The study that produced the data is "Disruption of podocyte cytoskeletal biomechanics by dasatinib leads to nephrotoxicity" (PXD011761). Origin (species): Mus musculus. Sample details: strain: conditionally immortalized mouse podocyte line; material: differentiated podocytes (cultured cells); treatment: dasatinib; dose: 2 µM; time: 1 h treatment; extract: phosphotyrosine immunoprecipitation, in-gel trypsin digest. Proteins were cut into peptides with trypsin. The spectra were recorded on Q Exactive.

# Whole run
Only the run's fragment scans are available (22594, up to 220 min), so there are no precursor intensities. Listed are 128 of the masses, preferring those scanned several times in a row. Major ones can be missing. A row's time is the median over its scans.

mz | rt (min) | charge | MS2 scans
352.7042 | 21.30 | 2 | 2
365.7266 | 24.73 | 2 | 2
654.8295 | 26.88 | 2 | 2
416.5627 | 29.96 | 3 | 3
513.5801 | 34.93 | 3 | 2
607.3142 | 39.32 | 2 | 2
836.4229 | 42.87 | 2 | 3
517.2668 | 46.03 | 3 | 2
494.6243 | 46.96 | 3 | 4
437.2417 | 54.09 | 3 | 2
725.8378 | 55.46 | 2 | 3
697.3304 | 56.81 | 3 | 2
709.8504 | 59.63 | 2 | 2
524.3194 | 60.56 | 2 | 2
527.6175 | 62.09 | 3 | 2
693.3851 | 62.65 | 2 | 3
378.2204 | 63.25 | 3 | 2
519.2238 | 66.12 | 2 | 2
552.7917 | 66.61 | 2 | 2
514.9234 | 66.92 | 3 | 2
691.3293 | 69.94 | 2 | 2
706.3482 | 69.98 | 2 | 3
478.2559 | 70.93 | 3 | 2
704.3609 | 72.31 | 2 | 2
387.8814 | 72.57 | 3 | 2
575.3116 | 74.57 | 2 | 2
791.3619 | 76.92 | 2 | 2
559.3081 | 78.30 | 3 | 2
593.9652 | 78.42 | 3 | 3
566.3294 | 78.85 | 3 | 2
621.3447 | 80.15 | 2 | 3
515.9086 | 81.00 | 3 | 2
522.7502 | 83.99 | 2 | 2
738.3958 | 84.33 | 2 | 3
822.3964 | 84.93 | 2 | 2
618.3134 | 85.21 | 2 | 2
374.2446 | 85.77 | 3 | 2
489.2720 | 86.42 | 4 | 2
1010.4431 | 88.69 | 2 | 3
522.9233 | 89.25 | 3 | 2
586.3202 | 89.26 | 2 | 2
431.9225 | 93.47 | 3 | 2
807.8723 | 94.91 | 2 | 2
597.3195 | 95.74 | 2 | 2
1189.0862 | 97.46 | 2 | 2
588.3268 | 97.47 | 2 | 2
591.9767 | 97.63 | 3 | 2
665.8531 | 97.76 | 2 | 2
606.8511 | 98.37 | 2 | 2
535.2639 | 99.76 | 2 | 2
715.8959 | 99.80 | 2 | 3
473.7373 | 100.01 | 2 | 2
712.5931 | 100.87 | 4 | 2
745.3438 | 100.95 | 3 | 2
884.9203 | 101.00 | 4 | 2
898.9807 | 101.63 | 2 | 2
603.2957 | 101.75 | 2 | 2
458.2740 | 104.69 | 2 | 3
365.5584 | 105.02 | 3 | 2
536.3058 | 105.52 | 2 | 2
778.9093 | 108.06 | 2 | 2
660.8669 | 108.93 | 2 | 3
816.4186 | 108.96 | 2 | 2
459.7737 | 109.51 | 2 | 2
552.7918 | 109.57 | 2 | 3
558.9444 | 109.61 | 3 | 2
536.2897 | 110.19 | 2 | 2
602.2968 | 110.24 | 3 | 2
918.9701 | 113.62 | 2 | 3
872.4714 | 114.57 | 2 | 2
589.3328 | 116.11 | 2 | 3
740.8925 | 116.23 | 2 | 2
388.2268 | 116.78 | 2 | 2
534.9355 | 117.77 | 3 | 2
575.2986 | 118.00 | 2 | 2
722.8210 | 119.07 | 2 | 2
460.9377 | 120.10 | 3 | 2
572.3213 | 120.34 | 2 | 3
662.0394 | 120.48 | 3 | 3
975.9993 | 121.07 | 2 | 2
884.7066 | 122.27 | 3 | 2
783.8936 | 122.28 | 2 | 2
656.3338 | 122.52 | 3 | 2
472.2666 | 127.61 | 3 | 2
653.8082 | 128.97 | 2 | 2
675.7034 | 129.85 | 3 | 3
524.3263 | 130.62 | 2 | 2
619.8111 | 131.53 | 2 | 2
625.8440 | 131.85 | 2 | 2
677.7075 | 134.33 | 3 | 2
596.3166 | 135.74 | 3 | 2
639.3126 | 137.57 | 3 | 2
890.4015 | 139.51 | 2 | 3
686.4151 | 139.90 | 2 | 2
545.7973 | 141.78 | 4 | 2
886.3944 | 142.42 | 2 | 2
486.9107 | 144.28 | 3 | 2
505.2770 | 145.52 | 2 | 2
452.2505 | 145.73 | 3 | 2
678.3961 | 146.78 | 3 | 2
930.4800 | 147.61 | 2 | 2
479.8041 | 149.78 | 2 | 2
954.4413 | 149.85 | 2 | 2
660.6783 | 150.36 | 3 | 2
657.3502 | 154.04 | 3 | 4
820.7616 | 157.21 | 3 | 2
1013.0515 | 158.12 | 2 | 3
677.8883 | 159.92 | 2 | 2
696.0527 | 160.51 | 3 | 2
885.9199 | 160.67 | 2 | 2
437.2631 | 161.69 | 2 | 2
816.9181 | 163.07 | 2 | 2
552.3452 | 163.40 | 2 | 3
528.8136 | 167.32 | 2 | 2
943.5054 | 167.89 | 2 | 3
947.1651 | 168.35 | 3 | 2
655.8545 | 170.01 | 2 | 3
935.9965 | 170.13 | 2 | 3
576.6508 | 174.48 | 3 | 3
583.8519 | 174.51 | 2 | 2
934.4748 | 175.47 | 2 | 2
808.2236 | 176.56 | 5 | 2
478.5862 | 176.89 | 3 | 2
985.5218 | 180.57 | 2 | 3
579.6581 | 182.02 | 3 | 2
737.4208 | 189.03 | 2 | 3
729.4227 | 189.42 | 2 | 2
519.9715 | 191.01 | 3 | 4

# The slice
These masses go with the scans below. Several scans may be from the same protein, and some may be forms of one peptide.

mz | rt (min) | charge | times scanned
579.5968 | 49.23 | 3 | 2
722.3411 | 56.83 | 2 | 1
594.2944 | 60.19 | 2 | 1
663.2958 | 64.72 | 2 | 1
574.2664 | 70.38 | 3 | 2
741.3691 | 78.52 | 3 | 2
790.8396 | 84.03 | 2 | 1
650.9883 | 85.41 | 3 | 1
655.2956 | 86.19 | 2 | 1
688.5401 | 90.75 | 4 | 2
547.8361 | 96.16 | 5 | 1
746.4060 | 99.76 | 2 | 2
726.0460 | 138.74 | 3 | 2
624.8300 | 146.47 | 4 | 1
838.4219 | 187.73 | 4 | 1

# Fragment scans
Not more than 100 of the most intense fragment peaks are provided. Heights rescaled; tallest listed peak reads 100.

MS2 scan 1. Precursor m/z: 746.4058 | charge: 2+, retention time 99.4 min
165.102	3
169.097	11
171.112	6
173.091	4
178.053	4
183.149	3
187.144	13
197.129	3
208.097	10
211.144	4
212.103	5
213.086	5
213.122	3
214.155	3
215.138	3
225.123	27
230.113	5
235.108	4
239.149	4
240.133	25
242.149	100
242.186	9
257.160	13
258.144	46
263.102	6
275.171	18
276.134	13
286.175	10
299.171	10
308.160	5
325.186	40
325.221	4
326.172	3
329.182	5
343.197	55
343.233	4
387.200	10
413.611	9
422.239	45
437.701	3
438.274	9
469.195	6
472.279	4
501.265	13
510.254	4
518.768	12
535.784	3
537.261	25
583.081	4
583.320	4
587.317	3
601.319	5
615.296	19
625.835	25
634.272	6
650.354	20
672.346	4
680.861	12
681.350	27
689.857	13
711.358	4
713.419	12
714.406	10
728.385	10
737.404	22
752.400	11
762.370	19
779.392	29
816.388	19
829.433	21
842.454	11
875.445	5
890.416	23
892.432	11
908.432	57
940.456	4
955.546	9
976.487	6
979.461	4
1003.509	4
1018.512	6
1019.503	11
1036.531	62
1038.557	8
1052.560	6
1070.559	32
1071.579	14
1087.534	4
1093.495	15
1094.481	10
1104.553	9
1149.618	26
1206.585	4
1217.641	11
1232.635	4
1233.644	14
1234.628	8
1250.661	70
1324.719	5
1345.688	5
Identified fragments:
275.17 → y2 +QK
422.24 → y3 +F
537.26 → y4 +D
650.35 → y5 +L
779.39 → y6 +E
908.43 → y7 +E
1036.53 → y8 +K
518.77 → y8^2
1149.62 → y9 +L
1250.66 → y10 +T
625.84 → y10^2
689.86 → y11^2 +Q
242.15 → b2 +LQ
343.20 → b3 +T
713.42 → b6 +LKE
842.45 → b7 +E
955.55 → b8 +L
535.78 → b9^2 +D
1217.64 → b10 +F
1345.69 → b11 +Q
257.16 → y2-18
258.14 → y2-17
762.37 → y6-17
890.42 → y7-18
1018.51 → y8-18
1019.50 → y8-17
510.25 → y8-17^2
1233.64 → y10-17
680.86 → y11-18^2
681.35 → y11-17^2
225.12 → b2-17
325.19 → b3-18
326.17 → b3-17
438.27 → b4-18
1052.56 → b9-18
214.16 → a2
737.40 → p-18^2
187.14 → int. TL-28
197.13 → int. TL-18
212.10 → int. QT-18
215.14 → int. TL
230.11 → int. QT
235.11 → int. DF-28
242.19 → int. LK
263.10 → int. DF
276.13 → int. FQ
325.22 → int. TLK-18
343.23 → int. TLK
472.28 → int. TLKE
Shortlist:
* LQTLKEELDFQK (near certain, 99%)
Protein: Prelamin-A/C (Lmna, P48678)

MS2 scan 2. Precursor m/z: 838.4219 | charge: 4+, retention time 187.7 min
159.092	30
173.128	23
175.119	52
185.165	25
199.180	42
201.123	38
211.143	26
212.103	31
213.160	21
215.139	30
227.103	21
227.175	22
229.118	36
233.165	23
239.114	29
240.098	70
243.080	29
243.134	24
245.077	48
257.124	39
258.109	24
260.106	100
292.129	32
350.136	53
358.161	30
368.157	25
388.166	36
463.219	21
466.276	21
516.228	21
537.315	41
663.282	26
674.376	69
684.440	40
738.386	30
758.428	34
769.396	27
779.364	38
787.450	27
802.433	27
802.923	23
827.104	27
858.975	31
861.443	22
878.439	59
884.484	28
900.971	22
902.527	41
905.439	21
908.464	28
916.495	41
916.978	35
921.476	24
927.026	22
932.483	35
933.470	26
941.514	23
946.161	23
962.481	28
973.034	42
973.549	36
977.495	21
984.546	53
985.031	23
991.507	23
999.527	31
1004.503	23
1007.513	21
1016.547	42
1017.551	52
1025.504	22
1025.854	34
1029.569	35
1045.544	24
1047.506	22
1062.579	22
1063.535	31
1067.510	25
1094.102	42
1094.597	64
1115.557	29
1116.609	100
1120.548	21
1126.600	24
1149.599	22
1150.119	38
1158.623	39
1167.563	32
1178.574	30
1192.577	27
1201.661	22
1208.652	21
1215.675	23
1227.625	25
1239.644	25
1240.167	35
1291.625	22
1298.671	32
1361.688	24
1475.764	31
Identified fragments:
466.28 → y3 +YRK
537.32 → y4 +A
674.38 → y5 +H
787.45 → y6 +I
916.50 → y7 +E
1063.54 → y8 +M[Oxidation]
1178.57 → y9 +D
1291.63 → y10 +L
1475.76 → y12 +LA
738.39 → y12^2
802.43 → y13^2 +K
858.98 → y14^2 +I
973.03 → y16^2 +LD
1029.57 → y17^2 +L
1094.10 → y18^2 +E
1239.64 → y20^2 +YQ
1361.69 → y22^2 +DE
260.11 → b2 +MQ
388.17 → b3 +Q
516.23 → b4 +Q
962.48 → b24^3
1045.54 → y8-18
1149.60 → y19-17^2
243.08 → b2-17
358.16 → int. LDE
1094.60 → y18^2 13C
Shortlist:
* MQQQLDEYQELLDIKLALDM[Oxidation]EIHAYRK (near certain, 99%)
Protein: Prelamin-A/C (Lmna, P48678)

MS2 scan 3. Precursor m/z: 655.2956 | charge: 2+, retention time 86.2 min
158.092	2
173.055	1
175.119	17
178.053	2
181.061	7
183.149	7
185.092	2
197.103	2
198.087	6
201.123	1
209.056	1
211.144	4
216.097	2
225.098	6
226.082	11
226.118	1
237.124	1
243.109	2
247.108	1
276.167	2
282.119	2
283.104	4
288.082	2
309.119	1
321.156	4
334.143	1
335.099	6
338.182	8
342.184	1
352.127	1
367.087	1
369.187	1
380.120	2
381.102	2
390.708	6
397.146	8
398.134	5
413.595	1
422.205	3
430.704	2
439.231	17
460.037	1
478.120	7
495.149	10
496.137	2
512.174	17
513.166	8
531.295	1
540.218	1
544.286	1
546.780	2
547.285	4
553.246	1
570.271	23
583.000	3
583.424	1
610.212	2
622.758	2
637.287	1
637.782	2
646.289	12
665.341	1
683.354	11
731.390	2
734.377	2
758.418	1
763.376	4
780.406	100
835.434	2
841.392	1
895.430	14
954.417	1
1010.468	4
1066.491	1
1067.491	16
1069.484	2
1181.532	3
Identified fragments:
175.12 → y1 +R
338.18 → y2 +Y
439.23 → y3 +T
570.27 → y4 +M
683.35 → y5 +L
342.18 → y5^2
780.41 → y6 +P
390.71 → y6^2
895.43 → y7 +D
1010.47 → y8 +D
1067.49 → y9 +G
1181.53 → y10 +N
243.11 → b2 +QN
158.09 → y1-17
321.16 → y2-17
422.21 → y3-17
553.25 → y4-17
665.34 → y5-18
763.38 → y6-17
225.10 → b2-18
226.08 → b2-17
282.12 → b3-18
283.10 → b3-17
397.15 → b4-18
398.13 → b4-17
512.17 → b5-18
610.21 → b6-17
646.29 → p-18^2
173.06 → int. GD
183.15 → int. PL-28
211.14 → int. PL
288.08 → int. GDD
Shortlist:
* QNGDDPLMTYR (near certain, 99%)
Protein: Prelamin-A/C (Lmna, P48678)

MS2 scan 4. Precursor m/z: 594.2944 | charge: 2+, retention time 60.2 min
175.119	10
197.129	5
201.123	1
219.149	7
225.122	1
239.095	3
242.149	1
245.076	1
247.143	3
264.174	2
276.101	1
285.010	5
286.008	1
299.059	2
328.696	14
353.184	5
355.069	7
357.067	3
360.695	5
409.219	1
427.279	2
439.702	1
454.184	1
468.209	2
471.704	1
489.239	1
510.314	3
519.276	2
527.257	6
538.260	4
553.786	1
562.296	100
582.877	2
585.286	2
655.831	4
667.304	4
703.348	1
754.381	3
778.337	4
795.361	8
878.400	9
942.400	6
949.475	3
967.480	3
Identified fragments:
175.12 → y1 +R
360.70 → y5^2
225.12 → b2 +[Gln->pyro-Glu]-QL
353.18 → b3 +Q
468.21 → b4 +D
427.28 → y3-17
703.35 → y5-17
328.70 → y5-64^2
949.48 → b8-64
197.13 → a2
562.30 → p-64^2
585.29 → p-18^2
Shortlist:
* [Gln->pyro-Glu]-QLQDEM[Oxidation]LRR (very likely, 90%)
Protein: Prelamin-A/C (Lmna, P48678)
Apparently also in the isolation window: FVM[Oxidation]QEEFSR [z=2] - b2 247.14, y3 409.22, y4 538.26, y5 667.30, y6 795.36, y7 942.40

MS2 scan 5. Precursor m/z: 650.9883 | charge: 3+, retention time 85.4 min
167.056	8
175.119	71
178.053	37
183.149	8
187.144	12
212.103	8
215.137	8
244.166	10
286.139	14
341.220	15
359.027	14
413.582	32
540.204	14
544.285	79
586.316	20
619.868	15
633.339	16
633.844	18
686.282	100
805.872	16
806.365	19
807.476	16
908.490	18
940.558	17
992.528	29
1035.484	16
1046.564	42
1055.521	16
Identified fragments:
244.17 → y2 +PK
341.22 → y3 +P
908.49 → y7
1055.52 → y8 +M[Oxidation]
633.34 → y10^2 +PL
686.28 → b6
805.87 → b13^2
633.84 → y10^2 13C
Shortlist:
* RQNGDDPLM[Oxidation]TYRFPPK (very likely, 90%)
Protein: Prelamin-A/C (Lmna, P48678)

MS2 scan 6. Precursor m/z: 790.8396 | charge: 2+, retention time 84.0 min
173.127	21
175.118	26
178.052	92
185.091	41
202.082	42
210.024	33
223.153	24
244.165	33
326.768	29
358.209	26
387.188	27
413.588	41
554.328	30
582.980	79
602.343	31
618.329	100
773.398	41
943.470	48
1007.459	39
Identified fragments:
175.12 → y1 +R
602.34 → y4 +WQI
773.40 → y6 +GN
1007.46 → y8 +SM[Oxidation]
202.08 → b2 +SN
943.47 → y8-64
Shortlist:
* SNEDQSM[Oxidation]GNWQIR (very likely, 90%)
Protein: Prelamin-A/C (Lmna, P48678)

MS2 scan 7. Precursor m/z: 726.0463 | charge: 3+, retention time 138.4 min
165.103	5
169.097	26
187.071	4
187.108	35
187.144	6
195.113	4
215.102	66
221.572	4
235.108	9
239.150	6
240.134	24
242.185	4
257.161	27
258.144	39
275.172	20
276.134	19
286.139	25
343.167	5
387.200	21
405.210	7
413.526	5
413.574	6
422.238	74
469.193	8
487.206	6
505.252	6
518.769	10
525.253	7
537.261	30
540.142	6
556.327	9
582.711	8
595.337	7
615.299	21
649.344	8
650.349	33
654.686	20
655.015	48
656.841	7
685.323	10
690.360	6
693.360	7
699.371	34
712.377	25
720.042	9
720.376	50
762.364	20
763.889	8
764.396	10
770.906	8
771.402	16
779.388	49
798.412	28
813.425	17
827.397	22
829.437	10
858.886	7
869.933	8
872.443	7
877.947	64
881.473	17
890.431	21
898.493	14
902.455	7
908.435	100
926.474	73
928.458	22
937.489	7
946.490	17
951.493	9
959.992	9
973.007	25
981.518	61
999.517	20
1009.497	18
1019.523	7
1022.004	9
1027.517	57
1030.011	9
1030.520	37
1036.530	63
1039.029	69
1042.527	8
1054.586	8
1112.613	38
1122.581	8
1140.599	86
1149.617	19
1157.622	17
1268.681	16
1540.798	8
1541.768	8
Compared with scan 1, this peptide measures about 684.32 Da heavier. Shared peaks include scan 1's y3, y4, y5, y6, y7, y8, y8^2 and y9. Shifted by that mass, divided by the ion's charge: that scan's b2 to 926.47 (b8 here), b3 to 1027.52 (b9 here), b9^2 to 877.95 (b15^2 here).
Identified fragments:
275.17 → y2 +QK
422.24 → y3 +F
537.26 → y4 +D
650.35 → y5 +L
779.39 → y6 +E
908.44 → y7 +E
1036.53 → y8 +K
518.77 → y8^2
1149.62 → y9 +L
881.47 → y14^2
981.52 → y16^2 +AE
1039.03 → y17^2 +D
215.10 → b2 +VD
286.14 → b3 +A
685.32 → b6 +ENR
343.17 → b6^2
798.41 → b7 +L
926.47 → b8 +Q
1027.52 → b9 +T
1140.60 → b10 +L
1268.68 → b11 +K
699.37 → b12^2 +E
763.89 → b13^2 +E
877.95 → b15^2 +LD
951.49 → b16^2 +F
257.16 → y2-18
405.21 → y3-17
762.36 → y6-17
890.43 → y7-18
937.49 → y15-17^2
973.01 → y16-17^2
1030.52 → y17-17^2
1009.50 → b9-18
505.25 → b9-18^2
1122.58 → b10-18
690.36 → b12-18^2
187.11 → a2
258.14 → a3
999.52 → a9
720.04 → p-18^3
720.38 → p-17^3
187.07 → int. DA
242.19 → int. LK
276.13 → int. FQ
487.21 → int. EELD
764.40 → b13^2 13C
Shortlist:
* VDAENRLQTLKEELDFQK (near certain, 99%)
Protein: Prelamin-A/C (Lmna, P48678)

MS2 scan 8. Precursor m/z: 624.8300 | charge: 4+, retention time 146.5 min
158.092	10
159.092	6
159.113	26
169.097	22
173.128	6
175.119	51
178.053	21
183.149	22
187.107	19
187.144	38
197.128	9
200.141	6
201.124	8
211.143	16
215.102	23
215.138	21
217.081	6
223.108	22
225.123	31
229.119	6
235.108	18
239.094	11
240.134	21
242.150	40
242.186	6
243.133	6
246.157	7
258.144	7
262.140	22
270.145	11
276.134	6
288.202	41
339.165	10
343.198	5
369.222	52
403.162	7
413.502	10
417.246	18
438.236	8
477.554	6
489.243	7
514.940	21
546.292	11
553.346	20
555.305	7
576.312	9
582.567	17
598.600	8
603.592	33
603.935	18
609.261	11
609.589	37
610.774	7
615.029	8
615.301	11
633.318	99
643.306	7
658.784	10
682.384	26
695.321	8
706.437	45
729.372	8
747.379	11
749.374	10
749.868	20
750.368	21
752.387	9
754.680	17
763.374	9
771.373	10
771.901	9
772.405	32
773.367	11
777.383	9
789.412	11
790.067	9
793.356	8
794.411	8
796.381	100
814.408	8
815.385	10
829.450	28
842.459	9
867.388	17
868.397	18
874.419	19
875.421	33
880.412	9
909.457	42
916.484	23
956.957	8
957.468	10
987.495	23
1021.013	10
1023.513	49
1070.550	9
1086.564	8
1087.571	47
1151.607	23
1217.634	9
Compared with scan 1, this peptide measures about 1004.49 Da heavier. Recurring here: scan 1's b2, b3, b7 and b10. Shifted by that mass, divided by the ion's charge: scan 1's y8^2 to 1021.01 (y16^2 here).
Identified fragments:
175.12 → y1 +R
288.20 → y2 +L
417.25 → y3 +E
546.29 → y4 +E
633.32 → y5 +S
796.38 → y6 +Y
909.46 → y7 +I
1023.51 → y8 +N
1151.61 → y9 +K
576.31 → y9^2
771.37 → y12^2 +DFQ
956.96 → y15^2 +EEL
1021.01 → y16^2 +K
752.39 → y18^3 +TL
242.15 → b2 +LQ
343.20 → b3 +T
842.46 → b7
1217.63 → b10 +LDF
794.41 → b13^2 +QKN
158.09 → y1-17
615.30 → y5-18
225.12 → b2-17
Shortlist:
* LQTLKEELDFQKNIYSEELR (near certain, 99%)
Protein: Prelamin-A/C (Lmna, P48678)
Apparently also in the isolation window: VDLPATSVVITFHNEAR [z=3] - b2 215.10, y2 246.16, y4 489.24, y6 773.37, y7 874.42, y8 987.50, y9 1086.56

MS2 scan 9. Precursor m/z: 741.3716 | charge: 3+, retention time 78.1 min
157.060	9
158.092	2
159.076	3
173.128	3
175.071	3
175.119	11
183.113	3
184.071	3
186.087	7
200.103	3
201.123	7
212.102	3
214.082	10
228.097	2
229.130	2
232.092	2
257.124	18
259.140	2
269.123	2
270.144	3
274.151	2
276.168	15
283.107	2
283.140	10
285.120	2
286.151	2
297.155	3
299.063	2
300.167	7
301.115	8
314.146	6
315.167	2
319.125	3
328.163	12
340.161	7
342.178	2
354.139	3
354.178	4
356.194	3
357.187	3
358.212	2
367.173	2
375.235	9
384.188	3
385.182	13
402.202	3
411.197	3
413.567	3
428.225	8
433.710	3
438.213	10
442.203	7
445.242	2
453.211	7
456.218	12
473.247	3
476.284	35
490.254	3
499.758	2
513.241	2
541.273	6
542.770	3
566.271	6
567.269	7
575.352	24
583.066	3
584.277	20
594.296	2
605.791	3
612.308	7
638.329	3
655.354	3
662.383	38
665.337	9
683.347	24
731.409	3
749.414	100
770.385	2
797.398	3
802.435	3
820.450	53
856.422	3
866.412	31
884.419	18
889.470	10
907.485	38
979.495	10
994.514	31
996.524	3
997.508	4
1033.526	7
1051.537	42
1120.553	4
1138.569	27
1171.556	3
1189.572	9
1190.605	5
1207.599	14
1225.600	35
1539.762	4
Identified fragments:
175.12 → y1 +R
276.17 → y2 +T
375.24 → y3 +V
476.28 → y4 +T
575.35 → y5 +V
662.38 → y6 +S
749.41 → y7 +S
820.45 → y8 +A
907.49 → y9 +S
994.51 → y10 +S
1051.54 → y11 +G
1138.57 → y12 +S
1225.60 → y13 +S
1539.76 → y17
770.39 → y17^2
200.10 → b3 +AAG
257.12 → b4 +G
328.16 → b5 +A
385.18 → b6 +G
456.22 → b7 +A
584.28 → b8 +Q
683.35 → b9 +V
797.40 → b11 +GG
884.42 → b12 +S
997.51 → b13 +I
158.09 → y1-17
259.14 → y2-17
358.21 → y3-17
731.41 → y7-18
802.44 → y8-18
889.47 → y9-18
445.24 → y9-18^2
1033.53 → y11-18
1120.55 → y12-18
1207.60 → y13-18
367.17 → b6-18
438.21 → b7-18
566.27 → b8-18
665.34 → b9-18
866.41 → b12-18
979.50 → b13-18
229.13 → a4
300.17 → a5
357.19 → a6
428.23 → a7
655.35 → a9
856.42 → a12
157.06 → int. SS-18
159.08 → int. SA
173.13 → int. SI-28
175.07 → int. SS
183.11 → int. SI-18
186.09 → int. AGG
201.12 → int. SI
214.08 → int. SSG-18
232.09 → int. SSG
315.17 → int. GGSI
319.13 → int. SSGS
342.18 → int. QVGG
356.19 → int. GAQV
Shortlist:
* AAGGAGAQVGGSISSGSSASSVTVTR (near certain, 99%)
Protein: Prelamin-A/C (Lmna, P48678)

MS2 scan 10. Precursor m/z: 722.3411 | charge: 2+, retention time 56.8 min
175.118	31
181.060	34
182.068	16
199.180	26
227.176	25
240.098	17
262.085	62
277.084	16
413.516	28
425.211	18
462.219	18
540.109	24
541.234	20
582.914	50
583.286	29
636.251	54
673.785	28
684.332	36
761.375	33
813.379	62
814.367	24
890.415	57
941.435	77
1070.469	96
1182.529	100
Identified fragments:
175.12 → y1 +R
425.21 → y3 +YS
583.29 → y5 +SA
684.33 → y6 +T
813.38 → y7 +E
941.44 → y8 +Q
1070.47 → y9 +E
227.18 → b2 +LL
1182.53 → b10
462.22 → y8-18^2
199.18 → a2
277.08 → int. M[Oxidation]E
Shortlist:
* LLM[Oxidation]EQETSAYSR (near certain, 99%)
Protein: Peroxisomal membrane protein 11B (Pex11b, Q9Z210)

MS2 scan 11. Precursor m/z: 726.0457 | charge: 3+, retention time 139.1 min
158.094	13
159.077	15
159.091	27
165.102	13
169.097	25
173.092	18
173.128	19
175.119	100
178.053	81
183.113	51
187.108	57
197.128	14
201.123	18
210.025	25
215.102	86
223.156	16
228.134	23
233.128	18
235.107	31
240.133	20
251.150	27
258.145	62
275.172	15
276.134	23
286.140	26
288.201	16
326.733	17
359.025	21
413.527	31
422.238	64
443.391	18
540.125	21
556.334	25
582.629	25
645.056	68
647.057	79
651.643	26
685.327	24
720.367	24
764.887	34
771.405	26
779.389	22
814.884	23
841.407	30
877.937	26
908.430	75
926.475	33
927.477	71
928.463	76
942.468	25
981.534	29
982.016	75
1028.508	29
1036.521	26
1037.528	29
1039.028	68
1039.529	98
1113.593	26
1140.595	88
The same precursor as scan 7. Recurring here: scan 7's b15^2, y2, y3, y6, y7, y8, y16^2 and y17^2.
Identified fragments:
275.17 → y2 +QK
422.24 → y3 +F
779.39 → y6 +ELD
908.43 → y7 +E
1036.52 → y8 +K
981.53 → y16^2
1039.03 → y17^2 +D
215.10 → b2 +VD
286.14 → b3 +A
685.33 → b6 +ENR
926.48 → b8 +LQ
1140.60 → b10 +TL
877.94 → b15^2
942.47 → b16-18^2
187.11 → a2
258.15 → a3
720.37 → p-17^3
1037.53 → y8 13C
1039.53 → y17^2 13C
Shortlist:
* VDAENRLQTLKEELDFQK (near certain, 99%)
Protein: Prelamin-A/C (Lmna, P48678)

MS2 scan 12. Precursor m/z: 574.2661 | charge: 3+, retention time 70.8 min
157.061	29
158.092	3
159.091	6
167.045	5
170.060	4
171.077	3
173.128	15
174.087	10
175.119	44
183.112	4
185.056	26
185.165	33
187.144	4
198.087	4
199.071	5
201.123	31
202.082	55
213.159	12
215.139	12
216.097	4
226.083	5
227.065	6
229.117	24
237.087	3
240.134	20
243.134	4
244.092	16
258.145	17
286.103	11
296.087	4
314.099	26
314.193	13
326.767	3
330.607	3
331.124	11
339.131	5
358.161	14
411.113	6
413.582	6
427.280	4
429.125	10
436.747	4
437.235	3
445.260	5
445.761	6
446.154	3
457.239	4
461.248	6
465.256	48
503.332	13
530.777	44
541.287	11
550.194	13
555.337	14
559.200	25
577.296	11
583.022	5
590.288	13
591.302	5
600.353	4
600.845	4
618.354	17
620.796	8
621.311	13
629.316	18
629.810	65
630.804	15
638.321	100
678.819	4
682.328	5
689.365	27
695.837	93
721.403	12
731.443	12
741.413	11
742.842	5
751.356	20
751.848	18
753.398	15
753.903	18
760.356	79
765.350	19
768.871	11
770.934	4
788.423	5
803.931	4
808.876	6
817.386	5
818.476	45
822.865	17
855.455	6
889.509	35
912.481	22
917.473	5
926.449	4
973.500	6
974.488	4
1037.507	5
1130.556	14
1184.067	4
Identified fragments:
175.12 → y1 +R
436.75 → y6^2
465.26 → y7^2 +G
530.78 → y8^2 +M
638.32 → y10^2 +QS
695.84 → y11^2 +D
760.36 → y12^2 +E
817.39 → y13^2 +N
202.08 → b2 +SN
331.12 → b3 +E
446.15 → b4 +D
158.09 → y1-17
314.19 → y2-17
427.28 → y3-17
555.34 → y4-17
741.41 → y5-17
855.46 → y6-17
912.48 → y7-17
1130.56 → y9-17
629.32 → y10-18^2
629.81 → y10-17^2
751.36 → y12-18^2
751.85 → y12-17^2
185.06 → b2-17
314.10 → b3-17
429.13 → b4-17
174.09 → a2
198.09 → int. QS-18
216.10 → int. QS
226.08 → int. NE-18
244.09 → int. NE
159.09 → imm. W
Shortlist:
* SNEDQSMGNWQIRR (near certain, 99%)
Protein: Prelamin-A/C (Lmna, P48678)

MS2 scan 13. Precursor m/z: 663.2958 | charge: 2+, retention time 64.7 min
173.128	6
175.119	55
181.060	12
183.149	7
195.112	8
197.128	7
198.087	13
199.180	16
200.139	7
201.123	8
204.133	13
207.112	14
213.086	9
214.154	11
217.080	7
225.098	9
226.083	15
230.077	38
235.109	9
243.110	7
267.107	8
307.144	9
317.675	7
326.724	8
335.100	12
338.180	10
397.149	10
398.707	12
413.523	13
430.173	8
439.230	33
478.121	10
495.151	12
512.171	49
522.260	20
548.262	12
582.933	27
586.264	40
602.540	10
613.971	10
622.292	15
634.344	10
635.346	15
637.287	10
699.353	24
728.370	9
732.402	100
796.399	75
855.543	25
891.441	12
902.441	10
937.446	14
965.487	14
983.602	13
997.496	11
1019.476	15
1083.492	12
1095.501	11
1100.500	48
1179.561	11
Compared with scan 3, this peptide measures about 16.00 Da heavier. Recurring here: scan 3's b2, y1, y2 and y3. Shifted by that mass, divided by the ion's charge: that scan's y4 to 586.26, y5 to 699.35, y6 to 796.40, y6^2 to 398.71, y9 to 1083.49.
Identified fragments:
175.12 → y1 +R
338.18 → y2 +Y
439.23 → y3 +T
586.26 → y4 +M[Oxidation]
699.35 → y5 +L
796.40 → y6 +P
398.71 → y6^2
1083.49 → y9 +GDD
243.11 → b2 +QN
732.40 → y6-64
1019.48 → y9-64
225.10 → b2-18
226.08 → b2-17
397.15 → b4-18
512.17 → b5-18
622.29 → int. PLM[Oxidation]TY
Shortlist:
* QNGDDPLM[Oxidation]TYR (near certain, 99%)
Protein: Prelamin-A/C (Lmna, P48678)

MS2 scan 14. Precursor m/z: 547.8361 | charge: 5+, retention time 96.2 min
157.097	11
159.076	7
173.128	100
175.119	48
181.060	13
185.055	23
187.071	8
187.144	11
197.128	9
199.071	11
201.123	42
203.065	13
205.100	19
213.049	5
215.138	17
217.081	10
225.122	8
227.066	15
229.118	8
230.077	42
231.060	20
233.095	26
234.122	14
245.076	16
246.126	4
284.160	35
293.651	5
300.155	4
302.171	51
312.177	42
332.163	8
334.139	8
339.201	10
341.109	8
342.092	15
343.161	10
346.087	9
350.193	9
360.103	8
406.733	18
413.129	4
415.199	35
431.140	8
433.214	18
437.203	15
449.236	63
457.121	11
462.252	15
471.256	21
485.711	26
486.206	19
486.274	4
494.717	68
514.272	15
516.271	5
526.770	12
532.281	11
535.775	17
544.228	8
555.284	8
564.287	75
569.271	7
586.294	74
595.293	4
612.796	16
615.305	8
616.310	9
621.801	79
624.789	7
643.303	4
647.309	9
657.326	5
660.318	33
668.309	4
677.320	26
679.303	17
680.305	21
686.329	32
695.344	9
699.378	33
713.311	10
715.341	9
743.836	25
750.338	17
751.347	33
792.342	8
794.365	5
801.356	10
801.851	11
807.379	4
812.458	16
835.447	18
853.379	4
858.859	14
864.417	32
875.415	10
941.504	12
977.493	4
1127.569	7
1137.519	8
Identified fragments:
175.12 → y1 +R
312.18 → y2 +H
449.24 → y3 +H
225.12 → y3^2
586.29 → y4 +H
293.65 → y4^2
699.38 → y5 +L
350.19 → y5^2
812.46 → y6 +L
406.73 → y6^2
941.50 → y7 +E
471.26 → y7^2
535.78 → y8^2 +E
1127.57 → y9 +G
564.29 → y9^2
621.80 → y10^2 +D
686.33 → y11^2 +E
743.84 → y12^2 +D
801.36 → y13^2 +D
858.86 → y14^2 +D
201.12 → b2 +SL
302.17 → b3 +T
433.21 → b4 +M
532.28 → b5 +V
569.27 → y4-17
462.25 → y7-18^2
526.77 → y8-18^2
555.28 → y9-18^2
612.80 → y10-18^2
677.32 → y11-18^2
792.34 → y13-18^2
284.16 → b3-18
415.20 → b4-18
514.27 → b5-18
173.13 → a2
544.23 → p-18^5
159.08 → int. GE-28
187.07 → int. GE
187.14 → int. LT-28
197.13 → int. LT-18
203.07 → int. DD-28
205.10 → int. TM-28
215.14 → int. LT
217.08 → int. ED-28
227.07 → int. ED-18
229.12 → int. VE
230.08 → int. DN
231.06 → int. DD
233.10 → int. TM
245.08 → int. ED
332.16 → int. TMV
342.09 → int. EDD-18
346.09 → int. DDD
360.10 → int. EDD
431.14 → int. EDGE
801.85 → y13^2 13C
Shortlist:
* SLTMVEDNEDDDEDGEELLHHHR (near certain, 99%)
Protein: Prelamin-A/C (Lmna, P48678)

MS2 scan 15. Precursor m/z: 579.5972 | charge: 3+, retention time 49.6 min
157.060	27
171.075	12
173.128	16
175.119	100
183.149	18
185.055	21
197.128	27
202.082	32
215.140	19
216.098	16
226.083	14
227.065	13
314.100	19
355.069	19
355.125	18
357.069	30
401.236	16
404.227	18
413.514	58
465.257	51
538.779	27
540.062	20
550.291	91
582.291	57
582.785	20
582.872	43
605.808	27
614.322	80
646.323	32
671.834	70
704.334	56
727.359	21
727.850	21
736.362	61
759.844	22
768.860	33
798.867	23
Compared with scan 12, the neutral mass is about 15.99 Da heavier. Recurring here: scan 12's b2, y1 and y7^2. Moved by the same mass, divided by the ion's charge: that scan's y8^2 to 538.78, y10^2 to 646.32.
Identified fragments:
175.12 → y1 +R
465.26 → y7^2
538.78 → y8^2 +M[Oxidation]
582.29 → y9^2 +S
646.32 → y10^2 +Q
202.08 → b2 +SN
550.29 → y9-64^2
614.32 → y10-64^2
759.84 → y12-17^2
185.06 → b2-17
314.10 → b3-17
Shortlist:
* SNEDQSM[Oxidation]GNWQIRR (very likely, 90%)
Protein: Prelamin-A/C (Lmna, P48678)

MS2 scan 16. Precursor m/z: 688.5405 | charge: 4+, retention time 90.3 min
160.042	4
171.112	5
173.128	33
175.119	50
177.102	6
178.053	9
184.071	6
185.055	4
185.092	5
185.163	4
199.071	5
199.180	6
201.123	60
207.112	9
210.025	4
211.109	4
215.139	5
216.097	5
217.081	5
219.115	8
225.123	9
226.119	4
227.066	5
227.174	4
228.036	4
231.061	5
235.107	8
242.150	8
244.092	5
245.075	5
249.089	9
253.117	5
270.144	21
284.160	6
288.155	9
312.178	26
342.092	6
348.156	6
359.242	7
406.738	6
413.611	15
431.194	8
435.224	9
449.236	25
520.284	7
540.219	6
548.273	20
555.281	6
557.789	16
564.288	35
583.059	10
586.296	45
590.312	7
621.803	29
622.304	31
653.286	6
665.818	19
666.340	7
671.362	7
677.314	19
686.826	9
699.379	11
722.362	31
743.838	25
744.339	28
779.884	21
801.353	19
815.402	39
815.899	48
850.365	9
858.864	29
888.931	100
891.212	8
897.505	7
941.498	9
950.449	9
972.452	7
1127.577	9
Against scan 14, this peptide measures about 15.99 Da heavier. Recurring here: that scan's y6^2, y7, y9, y9^2, y10^2, y12^2, y13^2 and y14^2. Shifted by that mass: scan 14's b5 to 548.27.
Identified fragments:
175.12 → y1 +R
312.18 → y2 +H
449.24 → y3 +H
225.12 → y3^2
586.30 → y4 +H
699.38 → y5 +L
406.74 → y6^2 +L
941.50 → y7 +E
1127.58 → y9 +GE
564.29 → y9^2
621.80 → y10^2 +D
743.84 → y12^2 +DE
801.35 → y13^2 +D
858.86 → y14^2 +D
201.12 → b2 +SL
548.27 → b5 +TM[Oxidation]V
677.31 → b6 +E
555.28 → y9-18^2
284.16 → b3-18
431.19 → b4-18
173.13 → a2
199.18 → int. LL-28
215.14 → int. LT
216.10 → int. NE-28
217.08 → int. ED-28
227.07 → int. ED-18
227.17 → int. LL
231.06 → int. DD
244.09 → int. NE
245.08 → int. ED
249.09 → int. TM[Oxidation]
348.16 → int. TM[Oxidation]V
622.30 → y10^2 13C
744.34 → y12^2 13C
Shortlist:
* SLTM[Oxidation]VEDNEDDDEDGEELLHHHR (near certain, 99%)
Protein: Prelamin-A/C (Lmna, P48678)

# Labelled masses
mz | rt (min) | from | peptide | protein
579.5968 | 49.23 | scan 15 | SNEDQSM[Oxidation]GNWQIRR | Lmna
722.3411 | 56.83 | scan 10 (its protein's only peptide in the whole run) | LLM[Oxidation]EQETSAYSR | Pex11b (rests on one peptide)
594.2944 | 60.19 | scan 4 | [Gln->pyro-Glu]-QLQDEM[Oxidation]LRR | Lmna
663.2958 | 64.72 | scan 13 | QNGDDPLM[Oxidation]TYR | Lmna
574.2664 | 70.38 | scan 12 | SNEDQSMGNWQIRR | Lmna
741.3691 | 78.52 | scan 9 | AAGGAGAQVGGSISSGSSASSVTVTR | Lmna
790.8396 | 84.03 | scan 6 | SNEDQSM[Oxidation]GNWQIR | Lmna
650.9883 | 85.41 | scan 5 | RQNGDDPLM[Oxidation]TYRFPPK | Lmna
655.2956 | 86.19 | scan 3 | QNGDDPLMTYR | Lmna
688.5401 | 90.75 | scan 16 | SLTM[Oxidation]VEDNEDDDEDGEELLHHHR | Lmna
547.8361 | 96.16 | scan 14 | SLTMVEDNEDDDEDGEELLHHHR | Lmna
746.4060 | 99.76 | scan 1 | LQTLKEELDFQK | Lmna
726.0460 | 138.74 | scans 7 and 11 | VDAENRLQTLKEELDFQK | Lmna
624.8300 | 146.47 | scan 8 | LQTLKEELDFQKNIYSEELR | Lmna
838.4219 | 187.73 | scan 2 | MQQQLDEYQELLDIKLALDM[Oxidation]EIHAYRK | Lmna

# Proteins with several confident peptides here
- Scans 1, 2, 3, 4, 5, 6, 7, 8, 9, 11, 12, 13, 14, 15 and 16: 11 peptides of Prelamin-A/C (Lmna, P48678). These scans cover residues 182-216, 352-378, 458-486, 546-568 and 600-625 of its 665 residues.